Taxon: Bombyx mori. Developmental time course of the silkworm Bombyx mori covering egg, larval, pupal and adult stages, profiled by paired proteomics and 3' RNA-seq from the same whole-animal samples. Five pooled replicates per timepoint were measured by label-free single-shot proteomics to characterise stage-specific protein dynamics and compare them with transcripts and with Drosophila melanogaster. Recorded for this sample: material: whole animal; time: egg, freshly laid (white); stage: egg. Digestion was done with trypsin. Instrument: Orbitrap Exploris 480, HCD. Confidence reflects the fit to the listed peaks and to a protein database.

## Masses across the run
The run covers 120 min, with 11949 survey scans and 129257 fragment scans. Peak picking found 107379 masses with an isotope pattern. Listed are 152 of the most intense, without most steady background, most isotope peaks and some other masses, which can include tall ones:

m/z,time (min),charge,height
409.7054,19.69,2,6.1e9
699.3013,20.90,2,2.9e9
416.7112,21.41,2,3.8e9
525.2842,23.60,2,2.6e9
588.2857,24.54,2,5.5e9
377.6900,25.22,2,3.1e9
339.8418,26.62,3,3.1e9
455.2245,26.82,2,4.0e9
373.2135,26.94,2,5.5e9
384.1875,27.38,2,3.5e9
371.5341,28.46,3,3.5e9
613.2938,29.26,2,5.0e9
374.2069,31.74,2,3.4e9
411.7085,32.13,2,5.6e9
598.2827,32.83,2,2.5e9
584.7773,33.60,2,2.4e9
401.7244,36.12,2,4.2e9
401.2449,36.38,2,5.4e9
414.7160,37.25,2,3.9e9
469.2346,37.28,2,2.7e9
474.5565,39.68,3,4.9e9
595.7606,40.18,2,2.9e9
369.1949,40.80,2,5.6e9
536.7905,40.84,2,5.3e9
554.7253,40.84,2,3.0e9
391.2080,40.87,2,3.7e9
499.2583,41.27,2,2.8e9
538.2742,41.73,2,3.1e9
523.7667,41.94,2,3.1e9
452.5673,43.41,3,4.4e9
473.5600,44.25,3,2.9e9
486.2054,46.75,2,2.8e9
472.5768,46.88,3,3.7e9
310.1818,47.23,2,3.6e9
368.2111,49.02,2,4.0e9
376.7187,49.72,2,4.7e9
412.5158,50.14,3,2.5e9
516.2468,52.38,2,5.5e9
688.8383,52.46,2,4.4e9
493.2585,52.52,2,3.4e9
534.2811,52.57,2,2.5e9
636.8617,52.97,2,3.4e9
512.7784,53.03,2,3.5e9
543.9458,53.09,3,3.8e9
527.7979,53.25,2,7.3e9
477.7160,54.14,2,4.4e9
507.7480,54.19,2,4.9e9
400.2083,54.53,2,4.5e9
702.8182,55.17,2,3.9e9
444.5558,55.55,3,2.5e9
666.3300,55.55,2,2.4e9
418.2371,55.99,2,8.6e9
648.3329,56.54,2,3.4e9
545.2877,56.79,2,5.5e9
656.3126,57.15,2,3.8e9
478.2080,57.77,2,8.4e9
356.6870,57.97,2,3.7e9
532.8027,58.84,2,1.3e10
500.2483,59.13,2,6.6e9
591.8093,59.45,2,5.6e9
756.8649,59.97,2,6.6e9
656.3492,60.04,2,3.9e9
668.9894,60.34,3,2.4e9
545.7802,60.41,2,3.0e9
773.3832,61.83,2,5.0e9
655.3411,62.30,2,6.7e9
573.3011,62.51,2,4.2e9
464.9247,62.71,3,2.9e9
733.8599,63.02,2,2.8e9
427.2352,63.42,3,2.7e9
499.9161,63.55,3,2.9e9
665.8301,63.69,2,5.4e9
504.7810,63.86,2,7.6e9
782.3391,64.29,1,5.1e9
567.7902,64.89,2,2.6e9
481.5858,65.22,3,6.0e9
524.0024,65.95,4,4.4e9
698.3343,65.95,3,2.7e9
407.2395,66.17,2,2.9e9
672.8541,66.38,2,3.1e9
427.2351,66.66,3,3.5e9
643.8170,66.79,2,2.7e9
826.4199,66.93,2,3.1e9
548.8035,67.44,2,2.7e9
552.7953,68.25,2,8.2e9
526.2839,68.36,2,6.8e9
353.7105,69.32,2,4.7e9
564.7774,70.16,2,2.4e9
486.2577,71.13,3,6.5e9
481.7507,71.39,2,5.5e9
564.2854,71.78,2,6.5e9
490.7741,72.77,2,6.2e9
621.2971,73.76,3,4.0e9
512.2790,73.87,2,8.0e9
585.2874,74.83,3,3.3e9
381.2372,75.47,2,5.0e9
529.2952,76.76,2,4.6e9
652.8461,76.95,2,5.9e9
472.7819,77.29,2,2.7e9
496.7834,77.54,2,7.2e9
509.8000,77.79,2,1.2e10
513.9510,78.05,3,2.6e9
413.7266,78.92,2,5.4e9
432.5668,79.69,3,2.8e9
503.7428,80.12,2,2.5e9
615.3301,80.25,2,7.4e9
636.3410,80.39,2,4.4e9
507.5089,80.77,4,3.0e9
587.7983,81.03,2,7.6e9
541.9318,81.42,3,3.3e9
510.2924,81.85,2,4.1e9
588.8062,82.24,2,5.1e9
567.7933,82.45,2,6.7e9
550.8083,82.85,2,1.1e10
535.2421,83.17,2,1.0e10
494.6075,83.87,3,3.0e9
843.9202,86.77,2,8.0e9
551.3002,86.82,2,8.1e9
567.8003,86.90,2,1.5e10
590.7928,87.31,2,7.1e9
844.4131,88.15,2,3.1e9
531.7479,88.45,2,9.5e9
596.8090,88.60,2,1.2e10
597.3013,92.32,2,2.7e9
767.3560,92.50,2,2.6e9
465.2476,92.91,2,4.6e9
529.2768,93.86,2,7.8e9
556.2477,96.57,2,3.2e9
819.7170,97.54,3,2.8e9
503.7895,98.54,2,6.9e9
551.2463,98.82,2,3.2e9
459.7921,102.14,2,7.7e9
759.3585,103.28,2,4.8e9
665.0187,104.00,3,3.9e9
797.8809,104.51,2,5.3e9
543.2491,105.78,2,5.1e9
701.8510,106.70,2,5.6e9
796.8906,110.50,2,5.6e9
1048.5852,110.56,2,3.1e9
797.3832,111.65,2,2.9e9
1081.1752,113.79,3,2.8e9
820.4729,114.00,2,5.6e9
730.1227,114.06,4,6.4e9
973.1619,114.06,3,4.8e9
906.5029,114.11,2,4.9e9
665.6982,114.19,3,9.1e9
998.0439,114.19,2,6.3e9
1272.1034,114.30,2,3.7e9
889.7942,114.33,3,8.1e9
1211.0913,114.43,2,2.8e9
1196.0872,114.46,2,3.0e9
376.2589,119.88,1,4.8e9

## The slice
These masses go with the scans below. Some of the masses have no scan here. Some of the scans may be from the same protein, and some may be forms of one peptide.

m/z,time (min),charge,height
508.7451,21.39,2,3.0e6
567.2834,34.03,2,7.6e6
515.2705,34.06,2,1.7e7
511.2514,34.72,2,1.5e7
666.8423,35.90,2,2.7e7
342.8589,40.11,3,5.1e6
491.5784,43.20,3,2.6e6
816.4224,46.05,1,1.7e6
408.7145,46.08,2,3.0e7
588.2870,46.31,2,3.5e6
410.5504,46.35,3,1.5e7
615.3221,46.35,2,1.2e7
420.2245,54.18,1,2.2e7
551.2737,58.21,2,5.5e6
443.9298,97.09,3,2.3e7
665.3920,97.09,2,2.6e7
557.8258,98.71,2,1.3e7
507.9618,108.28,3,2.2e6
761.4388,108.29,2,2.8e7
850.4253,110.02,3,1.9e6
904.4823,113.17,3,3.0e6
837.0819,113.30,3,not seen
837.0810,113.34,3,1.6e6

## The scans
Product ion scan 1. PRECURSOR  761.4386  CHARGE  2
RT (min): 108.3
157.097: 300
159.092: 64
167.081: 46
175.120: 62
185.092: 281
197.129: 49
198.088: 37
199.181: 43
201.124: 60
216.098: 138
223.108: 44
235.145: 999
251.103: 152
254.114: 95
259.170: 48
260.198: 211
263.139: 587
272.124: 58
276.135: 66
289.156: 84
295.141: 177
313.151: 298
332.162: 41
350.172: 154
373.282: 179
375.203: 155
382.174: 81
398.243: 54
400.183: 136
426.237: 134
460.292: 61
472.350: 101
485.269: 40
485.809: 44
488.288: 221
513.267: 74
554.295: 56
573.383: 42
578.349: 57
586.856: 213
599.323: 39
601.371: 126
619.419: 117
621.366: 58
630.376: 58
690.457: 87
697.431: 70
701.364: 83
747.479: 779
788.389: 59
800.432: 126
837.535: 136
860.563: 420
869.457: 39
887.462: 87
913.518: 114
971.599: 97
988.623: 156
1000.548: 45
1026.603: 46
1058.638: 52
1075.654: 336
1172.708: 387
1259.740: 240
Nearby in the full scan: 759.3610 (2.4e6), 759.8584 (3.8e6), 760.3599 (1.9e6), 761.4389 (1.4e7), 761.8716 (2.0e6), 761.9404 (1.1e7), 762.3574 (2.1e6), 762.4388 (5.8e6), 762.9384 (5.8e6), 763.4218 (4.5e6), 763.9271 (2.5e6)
Peaks accounted for:
int(SP-CO) 157.097
int(SP-H2O) 167.081
int(SP) 185.092
int(SQ-H2O) 198.088
int(SQ) 216.098
int(YS-CO) 223.108
a2 235.145
int(YS) 251.103
int(SPS-H2O) 254.114
y2 260.198
b2 263.139
int(SPS) 272.124
int(GAF) 276.135
int(PSQ-H2O) 295.141
int(PSQ) 313.151
b3-H2O 332.162
b3 350.172
y3 373.282
int(GAFV) 375.203
int(SPSQ) 400.183
int(PSQI) 426.237
y4 472.350
int(PSQIGA) 554.295
y11-NH3++ 578.349
y11++ 586.856
y5 619.419
y12-H2O++ 621.366
y12++ 630.376
y6 690.457
y7 747.479
y8 860.563
y9-NH3 971.599
y9 988.623
y10 1075.654
y11 1172.708
y12 1259.740
Best candidate: VYSPSQIGAFVLIK (0.99)

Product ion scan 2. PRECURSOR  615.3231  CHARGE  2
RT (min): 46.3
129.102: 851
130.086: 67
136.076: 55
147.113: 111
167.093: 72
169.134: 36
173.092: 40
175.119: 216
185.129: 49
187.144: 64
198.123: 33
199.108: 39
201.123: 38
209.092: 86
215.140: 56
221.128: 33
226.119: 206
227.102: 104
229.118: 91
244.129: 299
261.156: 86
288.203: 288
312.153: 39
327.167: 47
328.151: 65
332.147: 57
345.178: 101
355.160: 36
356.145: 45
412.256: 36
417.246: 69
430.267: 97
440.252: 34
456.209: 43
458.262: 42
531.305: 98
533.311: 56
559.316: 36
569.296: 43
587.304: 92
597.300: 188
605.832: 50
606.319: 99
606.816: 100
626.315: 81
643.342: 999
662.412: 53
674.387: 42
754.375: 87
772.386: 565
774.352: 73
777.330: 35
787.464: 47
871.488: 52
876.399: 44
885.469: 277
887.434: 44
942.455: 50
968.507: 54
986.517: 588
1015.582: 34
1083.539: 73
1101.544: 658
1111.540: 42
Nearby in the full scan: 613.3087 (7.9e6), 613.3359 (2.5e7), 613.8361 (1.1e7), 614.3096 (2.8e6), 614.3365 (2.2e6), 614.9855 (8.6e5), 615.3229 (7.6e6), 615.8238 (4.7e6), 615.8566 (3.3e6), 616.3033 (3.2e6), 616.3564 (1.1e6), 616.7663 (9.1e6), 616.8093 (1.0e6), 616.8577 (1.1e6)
Peaks accounted for:
y1 175.119
int(TI-CO) 187.144
int(TI) 215.140
b2-H2O 226.119
b2-NH3 227.102
b2 244.129
y2 288.203
b3-H2O 327.167
b3-NH3 328.151
b3 345.178
int(EPE) 356.145
y3 417.246
a4 430.267
b4-H2O 440.252
b4 458.262
b5-H2O 569.296
b5 587.304
precursor-H2O++ 606.319
precursor-NH3++ 606.816
y5-NH3 626.315
y5 643.342
y6-H2O 754.375
y6 772.386
y7 885.469
y8-H2O 968.507
y8 986.517
y9-H2O 1083.539
y9 1101.544
Best candidate: KDTIEPEELR (0.99)
Looks chimeric with: KSEVITNVVNK/2 at m/z 615.86, with y1 147.113, y2 261.156, y6 674.387, y7 787.464, b8 871.488, y9 1015.582

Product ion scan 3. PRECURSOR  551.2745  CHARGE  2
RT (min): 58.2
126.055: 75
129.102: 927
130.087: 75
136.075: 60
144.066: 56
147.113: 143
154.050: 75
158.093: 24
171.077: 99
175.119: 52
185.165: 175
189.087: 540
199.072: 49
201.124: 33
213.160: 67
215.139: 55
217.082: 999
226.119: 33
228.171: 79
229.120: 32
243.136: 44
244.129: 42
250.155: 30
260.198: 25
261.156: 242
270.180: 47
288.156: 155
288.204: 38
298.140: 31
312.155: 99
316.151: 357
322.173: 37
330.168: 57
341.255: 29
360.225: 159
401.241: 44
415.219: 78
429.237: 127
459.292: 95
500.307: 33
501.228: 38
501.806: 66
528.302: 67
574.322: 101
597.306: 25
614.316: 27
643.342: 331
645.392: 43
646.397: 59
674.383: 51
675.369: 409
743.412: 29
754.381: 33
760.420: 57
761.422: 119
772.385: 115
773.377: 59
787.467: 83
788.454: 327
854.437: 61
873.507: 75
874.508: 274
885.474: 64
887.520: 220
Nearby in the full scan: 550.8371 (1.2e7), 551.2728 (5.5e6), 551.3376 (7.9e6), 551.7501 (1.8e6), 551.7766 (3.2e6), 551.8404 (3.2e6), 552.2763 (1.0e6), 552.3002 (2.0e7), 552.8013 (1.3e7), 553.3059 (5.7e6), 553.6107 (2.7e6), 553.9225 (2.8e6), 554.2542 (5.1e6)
Relative to scan 2, this peptide measures about 128.10 Da lighter. The peaks in common include scan 2's y1, y2, y5, y6 and y7. Moved by the same mass: scan 2's b3 to 217.082 (b2 here), b4 to 330.168 (b3 here).
Peaks accounted for:
y1-NH3 158.093
y1 175.119
a2 189.087
b2-H2O 199.072
b2 217.082
y2 288.204
b3-H2O 312.155
y5++ 322.173
b3 330.168
y5 643.342
y6-H2O 754.381
y6 772.385
y7 885.474
Best candidate: DTIEPEELR (0.99)
Looks chimeric with: VKLDGSQLIK/2 at m/z 550.84, with y1 147.113, b2 228.171, y2 260.198, b3 341.255, y6 645.392, y7 760.420, y8 873.507

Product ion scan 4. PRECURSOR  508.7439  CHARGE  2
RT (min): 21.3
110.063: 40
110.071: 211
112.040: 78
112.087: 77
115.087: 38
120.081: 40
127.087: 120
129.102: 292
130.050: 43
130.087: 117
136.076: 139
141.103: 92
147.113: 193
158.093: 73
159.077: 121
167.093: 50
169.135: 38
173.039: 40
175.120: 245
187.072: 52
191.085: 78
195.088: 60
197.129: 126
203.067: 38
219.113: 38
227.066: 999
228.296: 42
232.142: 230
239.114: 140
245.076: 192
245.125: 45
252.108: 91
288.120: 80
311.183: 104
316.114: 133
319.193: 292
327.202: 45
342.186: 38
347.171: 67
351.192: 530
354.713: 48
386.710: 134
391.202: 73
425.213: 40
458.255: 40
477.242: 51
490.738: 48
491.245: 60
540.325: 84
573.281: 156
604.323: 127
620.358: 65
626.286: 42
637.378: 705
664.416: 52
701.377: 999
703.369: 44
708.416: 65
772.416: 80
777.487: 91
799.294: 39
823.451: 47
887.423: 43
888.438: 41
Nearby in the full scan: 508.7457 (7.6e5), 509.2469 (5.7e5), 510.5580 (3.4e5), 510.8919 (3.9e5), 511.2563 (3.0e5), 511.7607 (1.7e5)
Peaks accounted for:
immonium R-NH3 112.087
y1-H2O 129.102
b1 130.050
y1-NH3 130.087
y1 147.113
int(DA-CO) 159.077
int(DA) 187.072
b2-H2O 227.066
b2 245.076
a3 288.120
int(PGR) 311.183
b3 316.114
y6-CH4SO++ 319.193
y3-CH4SO 327.202
y6++ 351.192
y7-CH4SO++ 354.713
y7++ 386.710
y3 391.202
y5-CH4SO 540.325
y5 604.323
b6 626.286
y6-CH4SO 637.378
y6 701.377
y7-CH4SO 708.416
y7 772.416
Best candidate: [Acetyl]-SDAPGRPM[Oxidation]K (0.99)

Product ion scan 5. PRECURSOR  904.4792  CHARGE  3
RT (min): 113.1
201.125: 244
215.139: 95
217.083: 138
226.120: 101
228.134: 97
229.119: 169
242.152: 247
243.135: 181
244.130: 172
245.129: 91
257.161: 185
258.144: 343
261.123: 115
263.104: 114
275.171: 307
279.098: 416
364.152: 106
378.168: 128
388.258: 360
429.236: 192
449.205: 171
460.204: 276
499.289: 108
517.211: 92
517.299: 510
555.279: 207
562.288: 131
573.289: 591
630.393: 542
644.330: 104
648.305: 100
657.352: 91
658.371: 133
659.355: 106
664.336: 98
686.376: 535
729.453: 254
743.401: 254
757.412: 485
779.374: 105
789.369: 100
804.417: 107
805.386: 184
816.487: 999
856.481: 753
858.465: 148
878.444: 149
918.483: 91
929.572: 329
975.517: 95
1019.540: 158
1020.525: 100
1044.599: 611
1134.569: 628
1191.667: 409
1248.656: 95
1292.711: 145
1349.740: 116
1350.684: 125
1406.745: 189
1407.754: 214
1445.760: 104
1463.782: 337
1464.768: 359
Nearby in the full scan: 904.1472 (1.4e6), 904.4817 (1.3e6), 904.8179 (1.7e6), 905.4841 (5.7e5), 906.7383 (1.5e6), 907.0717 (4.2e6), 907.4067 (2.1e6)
Peaks accounted for:
int(IS) 201.125
int(LE-CO) 215.139
b2 217.083
int(LGG) 228.134
int(DL) 229.119
int(IQ) 242.152
int(LE) 243.135
int(DK) 244.130
y2-H2O 257.161
y2-NH3 258.144
int(FD) 263.104
y2 275.171
int(YD) 279.098
int(TFD) 364.152
int(VYD) 378.168
y3 388.258
int(SVLE) 429.236
int(AVYD) 449.205
b4 460.204
y4-H2O 499.289
y4 517.299
b5-H2O 555.279
b5 573.289
b12-NH3++ 644.330
b6 686.376
y6 729.453
b7 757.412
y7 816.487
b8 856.481
y8 929.572
b9 1019.540
y9 1044.599
b10 1134.569
y10 1191.667
y11 1292.711
y12 1349.740
y13 1406.745
y13 M+1 1407.754
y14-H2O 1445.760
y14 1463.782
Best candidate: TDDKIIAVYDLGGGTFDISVLEIQK with an M+1 precursor (0.99)

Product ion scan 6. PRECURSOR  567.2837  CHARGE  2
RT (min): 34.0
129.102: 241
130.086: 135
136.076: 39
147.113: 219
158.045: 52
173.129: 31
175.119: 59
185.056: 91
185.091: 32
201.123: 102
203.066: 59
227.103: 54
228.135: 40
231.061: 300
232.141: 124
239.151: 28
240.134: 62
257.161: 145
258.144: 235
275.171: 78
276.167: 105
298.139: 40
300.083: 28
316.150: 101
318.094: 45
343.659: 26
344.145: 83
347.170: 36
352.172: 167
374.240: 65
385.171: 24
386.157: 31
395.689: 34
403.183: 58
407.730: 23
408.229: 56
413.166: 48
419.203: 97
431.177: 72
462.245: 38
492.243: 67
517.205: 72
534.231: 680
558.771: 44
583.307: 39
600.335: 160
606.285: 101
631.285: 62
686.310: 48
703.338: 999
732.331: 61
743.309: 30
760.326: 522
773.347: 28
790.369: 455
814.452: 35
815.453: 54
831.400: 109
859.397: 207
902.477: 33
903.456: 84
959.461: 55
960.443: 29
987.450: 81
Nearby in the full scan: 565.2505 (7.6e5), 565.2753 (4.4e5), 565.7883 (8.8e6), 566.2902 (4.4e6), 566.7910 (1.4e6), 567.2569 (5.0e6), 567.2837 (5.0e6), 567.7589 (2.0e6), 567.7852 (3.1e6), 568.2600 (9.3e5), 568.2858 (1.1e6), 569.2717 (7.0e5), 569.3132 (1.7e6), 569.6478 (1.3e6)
Peaks accounted for:
y1-H2O 129.102
y1-NH3 130.086
y1 147.113
y2-H2O 257.161
y2-NH3 258.144
y2 275.171
y3 374.240
b3 419.203
b4-NH3 517.205
b4 534.231
precursor-NH3++ 558.771
y5-NH3 583.307
y5 600.335
b5 631.285
a6 732.331
b6 760.326
a7 831.400
b7 859.397
a8 959.461
b8 987.450
Best candidate: RFDDPEVQK (0.99)

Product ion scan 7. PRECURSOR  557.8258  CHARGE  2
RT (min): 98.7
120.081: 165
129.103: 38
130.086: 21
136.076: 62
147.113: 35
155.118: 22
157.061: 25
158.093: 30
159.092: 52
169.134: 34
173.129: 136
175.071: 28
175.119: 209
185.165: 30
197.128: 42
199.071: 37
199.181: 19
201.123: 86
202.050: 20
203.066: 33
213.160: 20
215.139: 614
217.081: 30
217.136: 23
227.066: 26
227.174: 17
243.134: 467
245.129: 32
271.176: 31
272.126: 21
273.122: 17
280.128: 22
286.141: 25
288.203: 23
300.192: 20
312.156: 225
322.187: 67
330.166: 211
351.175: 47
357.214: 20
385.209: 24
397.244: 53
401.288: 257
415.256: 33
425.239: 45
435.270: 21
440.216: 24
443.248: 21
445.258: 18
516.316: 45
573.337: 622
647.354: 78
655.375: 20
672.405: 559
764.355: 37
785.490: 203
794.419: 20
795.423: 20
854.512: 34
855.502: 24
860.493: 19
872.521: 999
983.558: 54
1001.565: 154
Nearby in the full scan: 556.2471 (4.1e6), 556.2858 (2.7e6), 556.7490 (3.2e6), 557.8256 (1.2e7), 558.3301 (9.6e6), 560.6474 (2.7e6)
Peaks accounted for:
y1-NH3 158.093
int(SL-CO) 173.129
y1 175.119
int(LV-CO) 185.165
int(ES-H2O) 199.071
int(LI-CO) 199.181
int(SL) 201.123
int(LV) 213.160
a2 215.139
int(ES) 217.081
int(LI) 227.174
b2 243.134
y2-NH3 271.176
int(VGD) 272.126
int(GDL) 286.141
y2 288.203
int(SLV) 300.192
b3-H2O 312.156
b3 330.166
int(SLVG) 357.214
int(LVGD) 385.209
y3 401.288
a4 415.256
b4-H2O 425.239
b4 443.248
y4 516.316
y5 573.337
y6-NH3 655.375
y6 672.405
y7 785.490
y8-H2O 854.512
y8-NH3 855.502
y8 872.521
y9-H2O 983.558
y9 1001.565
Best candidate: LESLVGDLIR (0.99)

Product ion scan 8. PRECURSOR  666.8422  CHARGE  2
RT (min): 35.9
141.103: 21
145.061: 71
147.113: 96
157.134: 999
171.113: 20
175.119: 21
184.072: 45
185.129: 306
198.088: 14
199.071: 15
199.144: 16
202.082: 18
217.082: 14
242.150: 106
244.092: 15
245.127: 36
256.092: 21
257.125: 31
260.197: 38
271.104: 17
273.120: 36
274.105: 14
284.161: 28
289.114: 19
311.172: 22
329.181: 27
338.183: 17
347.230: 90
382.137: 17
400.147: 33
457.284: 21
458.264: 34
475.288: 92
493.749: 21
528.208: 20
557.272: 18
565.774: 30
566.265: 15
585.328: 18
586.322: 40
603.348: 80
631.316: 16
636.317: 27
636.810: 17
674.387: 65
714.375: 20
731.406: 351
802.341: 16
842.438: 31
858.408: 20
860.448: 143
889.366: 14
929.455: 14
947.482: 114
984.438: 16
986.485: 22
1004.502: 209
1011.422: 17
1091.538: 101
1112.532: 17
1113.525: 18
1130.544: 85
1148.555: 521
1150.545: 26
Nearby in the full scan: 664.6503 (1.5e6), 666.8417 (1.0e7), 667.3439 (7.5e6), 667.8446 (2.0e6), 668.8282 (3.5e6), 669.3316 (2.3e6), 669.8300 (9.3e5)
Peaks accounted for:
int(GS) 145.061
y1 147.113
a2 157.134
int(IG) 171.113
int(GSG-H2O) 184.072
b2 185.129
int(SE-H2O) 199.071
int(GSG) 202.082
int(SE) 217.082
b3 242.150
int(GSE-H2O) 256.092
int(QQ) 257.125
y2 260.197
int(GSE) 274.105
int(GSGS) 289.114
b4-H2O 311.172
b4 329.181
y3 347.230
y4-NH3 458.264
y4 475.288
y10-H2O++ 493.749
y12-H2O++ 565.774
y12-NH3++ 566.265
y5-NH3 586.322
y5 603.348
y6 674.387
y7-NH3 714.375
y7 731.406
y8-H2O 842.438
y8 860.448
y9 947.482
y10-H2O 986.485
y10 1004.502
y11 1091.538
y12-H2O 1130.544
y12 1148.555
Best candidate: AIGSGSEGAQQSLK (0.99)

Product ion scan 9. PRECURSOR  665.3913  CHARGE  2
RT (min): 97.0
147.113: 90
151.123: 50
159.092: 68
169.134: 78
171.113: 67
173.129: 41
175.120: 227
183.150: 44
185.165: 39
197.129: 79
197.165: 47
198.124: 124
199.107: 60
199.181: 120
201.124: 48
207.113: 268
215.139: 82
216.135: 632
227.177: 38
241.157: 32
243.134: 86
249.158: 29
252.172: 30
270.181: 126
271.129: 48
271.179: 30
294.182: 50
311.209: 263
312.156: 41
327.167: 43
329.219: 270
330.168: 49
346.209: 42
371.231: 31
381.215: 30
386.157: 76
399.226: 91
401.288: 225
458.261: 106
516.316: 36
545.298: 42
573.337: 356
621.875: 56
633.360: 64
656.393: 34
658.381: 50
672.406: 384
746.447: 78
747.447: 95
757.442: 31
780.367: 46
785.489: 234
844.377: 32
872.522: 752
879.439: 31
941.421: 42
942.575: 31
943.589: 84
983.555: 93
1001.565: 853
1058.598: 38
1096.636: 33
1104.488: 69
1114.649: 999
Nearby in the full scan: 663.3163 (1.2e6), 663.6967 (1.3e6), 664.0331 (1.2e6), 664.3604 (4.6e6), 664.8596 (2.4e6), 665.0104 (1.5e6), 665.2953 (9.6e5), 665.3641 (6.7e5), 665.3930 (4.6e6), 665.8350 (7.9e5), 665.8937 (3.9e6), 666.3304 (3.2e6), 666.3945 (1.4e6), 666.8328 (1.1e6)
Compared with scan 7, this peptide measures about 215.13 Da heavier. Shared peaks include scan 7's y1, y3, y4, y5, y6, y7, y8 and y9. Moved by the same mass: that scan's b2 to 458.261 (b4 here), b3 to 545.298 (b5 here), b4 to 658.381 (b6 here).
Peaks accounted for:
int(SL-CO) 173.129
y1 175.120
b2-H2O 198.124
b2-NH3 199.107
int(LI-CO) 199.181
int(SL) 201.124
int(LE-CO) 215.139
b2 216.135
int(LI) 227.177
int(LE) 243.134
int(LVG) 270.181
y2-NH3 271.179
b3-H2O 311.209
int(LES-H2O) 312.156
b3 329.219
int(LES) 330.168
int(KLE) 371.231
b8-NH3++ 399.226
y3 401.288
b4 458.261
y4 516.316
b5 545.298
y5 573.337
y11++ 621.875
b6 658.381
y6 672.406
b7 757.442
y7 785.489
y8 872.522
y9-H2O 983.555
y9 1001.565
y10-H2O 1096.636
y10 1114.649
Best candidate: SKLESLVGDLIR (0.99)

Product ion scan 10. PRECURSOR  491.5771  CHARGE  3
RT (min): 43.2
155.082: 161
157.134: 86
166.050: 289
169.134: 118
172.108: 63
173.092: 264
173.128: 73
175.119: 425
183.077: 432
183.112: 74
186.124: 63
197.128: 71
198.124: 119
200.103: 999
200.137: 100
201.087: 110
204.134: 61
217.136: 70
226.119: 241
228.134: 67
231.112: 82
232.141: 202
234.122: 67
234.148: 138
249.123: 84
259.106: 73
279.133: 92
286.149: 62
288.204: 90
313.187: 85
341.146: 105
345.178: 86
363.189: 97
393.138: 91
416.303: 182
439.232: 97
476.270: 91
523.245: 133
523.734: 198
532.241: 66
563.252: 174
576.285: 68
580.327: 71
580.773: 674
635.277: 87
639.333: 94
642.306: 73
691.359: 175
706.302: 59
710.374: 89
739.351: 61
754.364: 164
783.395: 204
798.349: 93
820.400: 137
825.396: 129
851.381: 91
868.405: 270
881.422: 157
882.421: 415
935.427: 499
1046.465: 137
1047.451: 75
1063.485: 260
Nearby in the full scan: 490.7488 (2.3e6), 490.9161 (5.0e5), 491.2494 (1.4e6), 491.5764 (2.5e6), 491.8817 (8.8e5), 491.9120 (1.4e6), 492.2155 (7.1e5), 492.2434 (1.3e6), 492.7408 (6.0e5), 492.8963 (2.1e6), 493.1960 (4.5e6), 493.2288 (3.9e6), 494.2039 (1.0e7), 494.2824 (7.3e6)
Peaks accounted for:
a2 172.108
y1 175.119
b2-NH3 183.077
int(PQ-CO) 198.124
b2 200.103
y3-NH3++ 200.137
int(PQ) 226.119
y2 288.204
b3 313.187
int(PQD) 341.146
y3 416.303
y8-H2O++ 523.245
y8-NH3++ 523.734
y8++ 532.241
y9++ 580.773
y5 691.359
y6 820.400
y7 935.427
y8-NH3 1046.465
y8 1063.485
Best candidate: AQLPQDEC[Carbamidomethyl]DKLR (0.99)

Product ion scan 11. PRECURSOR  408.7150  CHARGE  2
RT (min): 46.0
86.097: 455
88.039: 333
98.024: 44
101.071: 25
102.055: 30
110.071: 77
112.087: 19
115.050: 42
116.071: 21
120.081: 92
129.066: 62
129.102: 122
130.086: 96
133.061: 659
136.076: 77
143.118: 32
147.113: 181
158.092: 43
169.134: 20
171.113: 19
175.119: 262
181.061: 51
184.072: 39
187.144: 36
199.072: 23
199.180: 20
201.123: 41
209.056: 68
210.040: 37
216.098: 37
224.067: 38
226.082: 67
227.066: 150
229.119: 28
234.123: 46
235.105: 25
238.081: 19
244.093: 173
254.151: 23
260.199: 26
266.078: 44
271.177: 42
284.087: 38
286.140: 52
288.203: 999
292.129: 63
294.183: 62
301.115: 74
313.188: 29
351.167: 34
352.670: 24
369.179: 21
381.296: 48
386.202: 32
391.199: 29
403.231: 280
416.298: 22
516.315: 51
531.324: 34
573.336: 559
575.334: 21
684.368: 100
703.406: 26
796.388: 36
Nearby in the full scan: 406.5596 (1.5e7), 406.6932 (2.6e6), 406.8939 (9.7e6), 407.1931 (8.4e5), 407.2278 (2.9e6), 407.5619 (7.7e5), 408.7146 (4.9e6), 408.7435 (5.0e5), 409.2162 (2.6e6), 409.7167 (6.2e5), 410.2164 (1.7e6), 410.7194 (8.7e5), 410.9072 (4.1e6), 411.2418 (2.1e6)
Peaks accounted for:
immonium L/I 86.097
a1 88.039
immonium Q 101.071
immonium R-NH3 112.087
int(GI-CO) 143.118
y1-NH3 158.092
int(GI) 171.113
y1 175.119
int(ID-CO) 201.123
a2 216.098
b2-H2O 226.082
b2-NH3 227.066
int(ID) 229.119
b2 244.093
y2-NH3 271.177
b3-NH3 284.087
int(GID) 286.140
y2 288.203
b3 301.115
y3-NH3 386.202
y3 403.231
y4 516.315
y5 573.336
y6-NH3 684.368
Best candidate: DQGIDIR (0.95)

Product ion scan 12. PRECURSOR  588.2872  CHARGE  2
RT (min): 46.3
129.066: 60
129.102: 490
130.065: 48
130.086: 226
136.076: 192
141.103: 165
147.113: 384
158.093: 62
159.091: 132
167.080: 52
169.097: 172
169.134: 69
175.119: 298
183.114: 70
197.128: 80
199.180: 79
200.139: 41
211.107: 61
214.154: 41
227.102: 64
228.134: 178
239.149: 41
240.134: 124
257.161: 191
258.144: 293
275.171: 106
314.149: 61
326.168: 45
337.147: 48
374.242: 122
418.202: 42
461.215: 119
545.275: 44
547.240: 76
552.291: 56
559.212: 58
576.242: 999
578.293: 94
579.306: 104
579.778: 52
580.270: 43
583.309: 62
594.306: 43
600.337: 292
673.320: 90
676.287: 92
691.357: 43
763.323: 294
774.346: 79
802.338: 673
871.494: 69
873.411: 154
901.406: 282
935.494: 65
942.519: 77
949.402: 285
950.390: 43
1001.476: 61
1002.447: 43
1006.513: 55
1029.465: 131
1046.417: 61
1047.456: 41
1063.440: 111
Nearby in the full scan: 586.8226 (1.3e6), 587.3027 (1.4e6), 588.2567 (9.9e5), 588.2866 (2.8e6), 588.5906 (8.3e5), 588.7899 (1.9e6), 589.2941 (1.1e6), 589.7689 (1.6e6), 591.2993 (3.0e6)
Relative to scan 6, this peptide measures about 42.01 Da heavier. The peaks in common include scan 6's y1, y2, y3 and y5. Shifted by that mass: that scan's b3 to 461.215, b4 to 576.242, b6 to 802.338, b7 to 901.406, b8 to 1029.465.
Peaks accounted for:
y1-H2O 129.102
y1-NH3 130.086
y1 147.113
int(VQ-CO) 200.139
int(PE) 227.102
int(VQ) 228.134
y2-H2O 257.161
y2-NH3 258.144
y2 275.171
b5++ 337.147
y3 374.242
b3 461.215
b4-NH3 559.212
b4 576.242
precursor-NH3++ 579.778
y5-NH3 583.309
y5 600.337
a6 774.346
b6 802.338
a7 873.411
b7 901.406
a8 1001.476
b8 1029.465
Best candidate: [Acetyl]-RFDDPEVQK (0.80)

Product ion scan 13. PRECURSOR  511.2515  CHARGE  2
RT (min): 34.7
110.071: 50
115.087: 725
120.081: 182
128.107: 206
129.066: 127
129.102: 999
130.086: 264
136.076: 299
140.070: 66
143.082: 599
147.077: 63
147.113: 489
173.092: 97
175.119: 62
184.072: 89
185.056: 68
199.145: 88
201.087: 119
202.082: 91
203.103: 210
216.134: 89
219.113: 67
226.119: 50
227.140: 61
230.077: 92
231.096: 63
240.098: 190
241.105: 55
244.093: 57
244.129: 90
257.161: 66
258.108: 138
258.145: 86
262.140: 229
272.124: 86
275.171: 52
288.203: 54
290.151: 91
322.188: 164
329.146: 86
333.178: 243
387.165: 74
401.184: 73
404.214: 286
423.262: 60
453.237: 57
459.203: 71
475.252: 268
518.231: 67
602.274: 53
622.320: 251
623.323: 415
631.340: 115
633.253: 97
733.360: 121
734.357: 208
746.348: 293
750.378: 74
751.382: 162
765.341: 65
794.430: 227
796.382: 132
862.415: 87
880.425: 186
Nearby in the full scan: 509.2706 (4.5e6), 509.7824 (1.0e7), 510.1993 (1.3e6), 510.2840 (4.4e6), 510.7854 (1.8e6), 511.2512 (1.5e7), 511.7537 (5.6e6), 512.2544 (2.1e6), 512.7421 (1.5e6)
Peaks accounted for:
a2 115.087
immonium F 120.081
y1-H2O 129.102
y1-NH3 130.086
b2 143.082
y1 147.113
a3 244.129
int(AAD) 258.108
y2 262.140
b3 272.124
int(FAA) 290.151
int(AEQ) 329.146
y3 333.178
y4 404.214
y5 475.252
y6 622.320
y7 750.378
Best candidate: AAEQFAAADK (0.99)

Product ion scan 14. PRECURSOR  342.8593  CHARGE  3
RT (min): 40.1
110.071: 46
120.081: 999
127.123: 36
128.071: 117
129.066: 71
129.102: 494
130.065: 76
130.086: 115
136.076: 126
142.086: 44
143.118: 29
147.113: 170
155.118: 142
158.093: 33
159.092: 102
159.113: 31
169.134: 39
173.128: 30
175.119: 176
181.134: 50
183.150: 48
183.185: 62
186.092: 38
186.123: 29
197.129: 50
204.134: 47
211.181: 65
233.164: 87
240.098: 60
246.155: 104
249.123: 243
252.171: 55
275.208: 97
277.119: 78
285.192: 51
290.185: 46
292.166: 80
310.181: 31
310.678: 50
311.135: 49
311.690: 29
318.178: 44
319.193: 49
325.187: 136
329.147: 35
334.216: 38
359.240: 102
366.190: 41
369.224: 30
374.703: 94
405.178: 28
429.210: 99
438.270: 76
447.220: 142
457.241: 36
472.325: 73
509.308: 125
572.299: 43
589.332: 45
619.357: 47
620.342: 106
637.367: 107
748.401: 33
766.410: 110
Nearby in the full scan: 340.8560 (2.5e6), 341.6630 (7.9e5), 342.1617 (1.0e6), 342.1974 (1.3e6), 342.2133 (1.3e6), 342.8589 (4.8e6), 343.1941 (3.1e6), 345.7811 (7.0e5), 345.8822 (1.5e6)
Peaks accounted for:
immonium F 120.081
y1-H2O 129.102
y1-NH3 130.086
immonium Y 136.076
y1 147.113
a2 233.164
y2 275.208
y5-NH3++ 310.678
int(EQA-H2O) 311.135
int(EQA) 329.147
y6-H2O++ 374.703
int(FEQ) 405.178
y3 438.270
y7++ 457.241
y4 509.308
y5-NH3 620.342
y5 637.367
y6-H2O 748.401
y6 766.410
Best candidate: LFEQAYKK (0.99)

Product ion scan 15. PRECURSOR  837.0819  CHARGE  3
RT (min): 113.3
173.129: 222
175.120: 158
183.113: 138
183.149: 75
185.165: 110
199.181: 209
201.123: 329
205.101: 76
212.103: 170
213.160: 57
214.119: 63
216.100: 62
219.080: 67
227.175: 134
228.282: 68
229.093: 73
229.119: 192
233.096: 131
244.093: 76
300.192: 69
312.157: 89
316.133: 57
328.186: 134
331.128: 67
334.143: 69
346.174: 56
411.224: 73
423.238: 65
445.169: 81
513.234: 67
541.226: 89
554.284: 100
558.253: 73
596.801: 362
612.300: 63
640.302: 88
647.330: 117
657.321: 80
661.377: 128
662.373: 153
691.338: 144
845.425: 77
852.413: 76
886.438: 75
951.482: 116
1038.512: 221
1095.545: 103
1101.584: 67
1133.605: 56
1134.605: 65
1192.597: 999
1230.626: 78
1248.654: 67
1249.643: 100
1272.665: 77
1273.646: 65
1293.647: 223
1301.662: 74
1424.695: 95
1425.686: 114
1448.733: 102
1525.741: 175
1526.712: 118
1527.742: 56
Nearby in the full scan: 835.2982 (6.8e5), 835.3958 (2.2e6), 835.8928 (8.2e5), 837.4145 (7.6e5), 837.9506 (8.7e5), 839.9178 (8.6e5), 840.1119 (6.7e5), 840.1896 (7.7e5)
Peaks accounted for:
a2 173.129
y1 175.120
b2-H2O 183.113
b2 201.123
int(TM-CO) 205.101
int(NV) 214.119
int(EN-CO) 216.100
int(NN) 229.093
int(VE) 229.119
int(TM) 233.096
int(EN) 244.093
int(VVT) 300.192
b3-H2O 312.157
int(TMT-H2O) 316.133
int(VEV) 328.186
int(SEN) 331.128
int(TMT) 334.143
y5++ 346.174
y3 423.238
int(SENN) 445.169
b5-NH3 541.226
y4 554.284
b5 558.253
y10++ 596.801
b6-NH3 640.302
y11++ 647.330
b6 657.321
y5 691.338
y7 951.482
y8 1038.512
y9 1095.545
y10 1192.597
y11 1293.647
y12 1424.695
y12 M+1 1425.686
y13 1525.741
Best candidate: LSENNVEVVTMTPGSLFHMFTR (0.99)

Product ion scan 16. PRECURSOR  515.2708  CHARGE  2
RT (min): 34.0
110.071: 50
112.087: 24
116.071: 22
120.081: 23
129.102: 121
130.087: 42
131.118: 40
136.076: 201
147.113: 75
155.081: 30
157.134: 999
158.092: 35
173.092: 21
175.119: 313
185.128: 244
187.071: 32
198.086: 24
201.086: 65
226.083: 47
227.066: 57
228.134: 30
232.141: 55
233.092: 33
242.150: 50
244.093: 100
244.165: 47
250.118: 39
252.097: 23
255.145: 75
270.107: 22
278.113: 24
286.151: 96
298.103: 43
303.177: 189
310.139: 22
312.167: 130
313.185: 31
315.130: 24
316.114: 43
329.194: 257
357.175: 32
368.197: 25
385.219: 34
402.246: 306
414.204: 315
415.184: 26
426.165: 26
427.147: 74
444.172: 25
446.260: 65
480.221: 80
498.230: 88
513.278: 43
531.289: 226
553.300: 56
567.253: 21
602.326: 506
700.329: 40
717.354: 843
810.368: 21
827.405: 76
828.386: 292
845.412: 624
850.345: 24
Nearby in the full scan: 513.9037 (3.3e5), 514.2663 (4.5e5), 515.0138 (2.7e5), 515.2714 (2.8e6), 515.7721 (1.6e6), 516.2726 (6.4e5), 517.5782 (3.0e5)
Peaks accounted for:
immonium R-NH3 112.087
a2 157.134
y1-NH3 158.092
int(AE-CO) 173.092
y1 175.119
b2 185.128
int(DA) 187.071
int(AE) 201.086
int(VQ) 228.134
int(LQ) 242.150
int(QD) 244.093
y2-NH3 286.151
int(DAE-H2O) 298.103
y2 303.177
b3 313.185
int(QDA) 315.130
int(DAE) 316.114
int(LQD) 357.175
y3-NH3 385.219
y3 402.246
y7-H2O++ 414.204
int(DAEV) 415.184
int(QDAE) 444.172
y4-H2O 513.278
y4 531.289
y5 602.326
y6-NH3 700.329
y6 717.354
y7-H2O 827.405
y7-NH3 828.386
y7 845.412
Best candidate: ALQDAEVQR (0.99)

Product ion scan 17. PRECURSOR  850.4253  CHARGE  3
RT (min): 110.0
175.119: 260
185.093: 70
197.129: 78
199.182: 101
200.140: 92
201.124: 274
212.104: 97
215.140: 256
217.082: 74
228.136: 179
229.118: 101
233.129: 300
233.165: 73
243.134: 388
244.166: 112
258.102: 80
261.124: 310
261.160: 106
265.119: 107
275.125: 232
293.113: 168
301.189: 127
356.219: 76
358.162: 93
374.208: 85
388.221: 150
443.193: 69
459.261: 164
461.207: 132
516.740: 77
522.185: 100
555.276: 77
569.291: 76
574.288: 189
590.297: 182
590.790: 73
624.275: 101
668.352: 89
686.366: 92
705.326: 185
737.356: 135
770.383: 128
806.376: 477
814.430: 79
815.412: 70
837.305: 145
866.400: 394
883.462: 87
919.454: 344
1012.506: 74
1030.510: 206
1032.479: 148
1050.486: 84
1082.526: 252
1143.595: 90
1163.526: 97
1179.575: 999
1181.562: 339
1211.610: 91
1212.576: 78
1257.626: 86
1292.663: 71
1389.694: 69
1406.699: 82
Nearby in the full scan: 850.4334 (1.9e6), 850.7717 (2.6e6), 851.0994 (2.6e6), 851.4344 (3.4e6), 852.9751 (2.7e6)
Peaks accounted for:
int(VQ-CO) 200.140
int(LS) 201.124
a2 215.140
int(TD) 217.082
int(VQ) 228.136
int(DI) 229.118
int(PY-CO) 233.129
b2 243.134
y2 244.166
int(PY) 261.124
y3 301.189
b3 356.219
int(LPY) 374.208
y4 388.221
y5 459.261
int(LTMD) 461.207
b6-H2O 569.291
y6 574.288
y11++ 590.297
b7-H2O 668.352
b7 686.366
y7 705.326
y8 806.376
b8 814.430
y9 919.454
b10-H2O 1012.506
b10 1030.510
y10 1082.526
b11 1143.595
y11 1179.575
b12 1257.626
y12 1292.663
y13-NH3 1389.694
y13 1406.699
Best candidate: IELSGSVQTDINLPYLTMDASGPK (0.90)

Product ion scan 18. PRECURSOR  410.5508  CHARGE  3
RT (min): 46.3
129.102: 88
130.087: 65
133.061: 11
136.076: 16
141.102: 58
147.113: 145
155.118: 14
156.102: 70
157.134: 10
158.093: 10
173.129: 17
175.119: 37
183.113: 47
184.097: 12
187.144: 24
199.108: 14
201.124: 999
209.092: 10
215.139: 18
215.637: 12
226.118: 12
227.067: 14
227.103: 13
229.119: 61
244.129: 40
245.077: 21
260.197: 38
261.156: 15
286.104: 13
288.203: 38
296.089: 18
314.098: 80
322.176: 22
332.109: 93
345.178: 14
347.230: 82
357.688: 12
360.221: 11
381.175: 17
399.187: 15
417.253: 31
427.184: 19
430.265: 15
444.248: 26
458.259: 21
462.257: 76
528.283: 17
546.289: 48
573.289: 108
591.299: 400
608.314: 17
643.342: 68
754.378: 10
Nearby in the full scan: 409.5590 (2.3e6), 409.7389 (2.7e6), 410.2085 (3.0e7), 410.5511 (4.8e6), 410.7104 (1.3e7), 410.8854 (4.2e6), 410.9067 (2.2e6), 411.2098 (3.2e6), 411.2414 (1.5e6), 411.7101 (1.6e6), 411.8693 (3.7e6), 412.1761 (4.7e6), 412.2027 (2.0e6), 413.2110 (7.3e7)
Same neutral mass as scan 2, in a different charge state and at about the same time. The peaks in common include scan 2's b2, b3, b4, y1, y2 and y5.
Peaks accounted for:
y1-NH3 158.093
y1 175.119
b2-H2O 226.118
b2-NH3 227.103
b2 244.129
y2 288.203
y5++ 322.176
b3 345.178
a4 430.265
b4 458.259
y4-H2O 528.283
y4 546.289
y5 643.342
y6-H2O 754.378
Best candidate: KDTIEPEELR (0.90)

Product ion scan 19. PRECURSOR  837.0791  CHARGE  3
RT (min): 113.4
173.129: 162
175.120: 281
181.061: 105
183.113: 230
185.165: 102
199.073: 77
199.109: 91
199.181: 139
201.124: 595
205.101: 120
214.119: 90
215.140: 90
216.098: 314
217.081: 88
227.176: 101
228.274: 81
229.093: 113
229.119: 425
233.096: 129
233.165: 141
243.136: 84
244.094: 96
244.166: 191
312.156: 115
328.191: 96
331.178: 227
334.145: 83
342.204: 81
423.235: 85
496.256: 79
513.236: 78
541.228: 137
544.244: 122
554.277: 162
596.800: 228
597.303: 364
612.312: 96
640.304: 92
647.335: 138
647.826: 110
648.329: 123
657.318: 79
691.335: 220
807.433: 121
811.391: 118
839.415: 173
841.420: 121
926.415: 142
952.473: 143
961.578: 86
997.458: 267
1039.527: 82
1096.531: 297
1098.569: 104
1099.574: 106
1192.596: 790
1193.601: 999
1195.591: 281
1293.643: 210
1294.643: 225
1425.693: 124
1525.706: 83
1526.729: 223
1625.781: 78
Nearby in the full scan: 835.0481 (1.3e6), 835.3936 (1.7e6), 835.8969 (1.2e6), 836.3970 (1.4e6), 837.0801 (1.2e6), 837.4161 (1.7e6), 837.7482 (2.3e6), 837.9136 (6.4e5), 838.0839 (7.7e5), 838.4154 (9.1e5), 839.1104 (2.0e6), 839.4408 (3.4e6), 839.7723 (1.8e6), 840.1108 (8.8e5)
Same precursor as scan 15 and at about the same time. Recurring here: that scan's b6, y1, y3, y4, y5, y10, y10++ and y11.
Peaks accounted for:
a2 173.129
y1 175.120
b2-H2O 183.113
b2 201.124
b3-H2O 312.156
int(TMT) 334.145
y3 423.235
b5-NH3 541.228
y4 554.277
y10++ 596.800
b6 657.318
y5 691.335
y10 1192.596
y10 M+1 1193.601
y11 1293.643
y11 M+1 1294.643
Best candidate: LSENNVEVVTMTPGSLFHMFTR (0.90)

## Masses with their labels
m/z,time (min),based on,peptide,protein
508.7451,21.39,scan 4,[Acetyl]-SDAPGRPM[Oxidation]K,Uncharacterized protein (A0A8R1WGH0)
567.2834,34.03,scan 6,RFDDPEVQK,Heat shock protein 70-5 (I6XKQ0)
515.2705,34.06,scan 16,ALQDAEVQR,Heat shock protein 70-5 (I6XKQ0)
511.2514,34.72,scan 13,AAEQFAAADK,Heat shock protein 70-5 (I6XKQ0)
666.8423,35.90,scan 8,AIGSGSEGAQQSLK,Proteasome subunit alpha type (A0A8R2DQD6)
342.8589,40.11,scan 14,LFEQAYKK,Heat shock protein 70-5 (I6XKQ0)
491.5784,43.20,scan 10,AQLPQDEC[Carbamidomethyl]DKLR,Heat shock protein 70-5 (I6XKQ0)
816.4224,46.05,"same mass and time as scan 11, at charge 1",DQGIDIR,Heat shock protein 70-5 (I6XKQ0)
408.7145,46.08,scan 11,DQGIDIR,Heat shock protein 70-5 (I6XKQ0)
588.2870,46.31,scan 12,[Acetyl]-RFDDPEVQK (uncertain),"Heat shock protein 70-5 (I6XKQ0), if the peptide is right"
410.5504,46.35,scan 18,KDTIEPEELR,Heat shock protein 70-5 (I6XKQ0)
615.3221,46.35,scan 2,KDTIEPEELR,Heat shock protein 70-5 (I6XKQ0)
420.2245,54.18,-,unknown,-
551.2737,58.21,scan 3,DTIEPEELR,Heat shock protein 70-5 (I6XKQ0)
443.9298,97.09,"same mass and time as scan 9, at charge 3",SKLESLVGDLIR,Heat shock protein 70-5 (I6XKQ0)
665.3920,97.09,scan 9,SKLESLVGDLIR,Heat shock protein 70-5 (I6XKQ0)
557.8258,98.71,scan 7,LESLVGDLIR,Heat shock protein 70-5 (I6XKQ0)
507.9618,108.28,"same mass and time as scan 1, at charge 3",VYSPSQIGAFVLIK,Heat shock protein 70-5 (I6XKQ0)
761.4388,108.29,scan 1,VYSPSQIGAFVLIK,Heat shock protein 70-5 (I6XKQ0)
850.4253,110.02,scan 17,IELSGSVQTDINLPYLTMDASGPK,Heat shock protein 70-5 (I6XKQ0)
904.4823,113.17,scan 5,TDDKIIAVYDLGGGTFDISVLEIQK with an M+1 precursor,Heat shock protein 70-5 (I6XKQ0)
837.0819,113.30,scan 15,LSENNVEVVTMTPGSLFHMFTR,Proteasome subunit alpha type (A0A8R2DQD6)
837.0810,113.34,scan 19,LSENNVEVVTMTPGSLFHMFTR,Proteasome subunit alpha type (A0A8R2DQD6)

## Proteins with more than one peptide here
- Scans 1, 2, 3, 5, 6, 7, 9, 10, 11, 13, 14, 16, 17 and 18: 13 peptides of Heat shock protein 70-5 (101742213, I6XKQ0). These scans cover residues 133-141, 167-180, 242-266, 300-306, 324-347, 356-367, 376-384, 571-580, 608-619, 632-641 and 654-661 of its 690 residues. Scan 12 may belong here too.
- Scans 8, 15 and 19: 2 peptides of Proteasome subunit alpha type (692836, A0A8R2DQD6). These scans cover residues 170-183 and 211-232 of its 271 residues.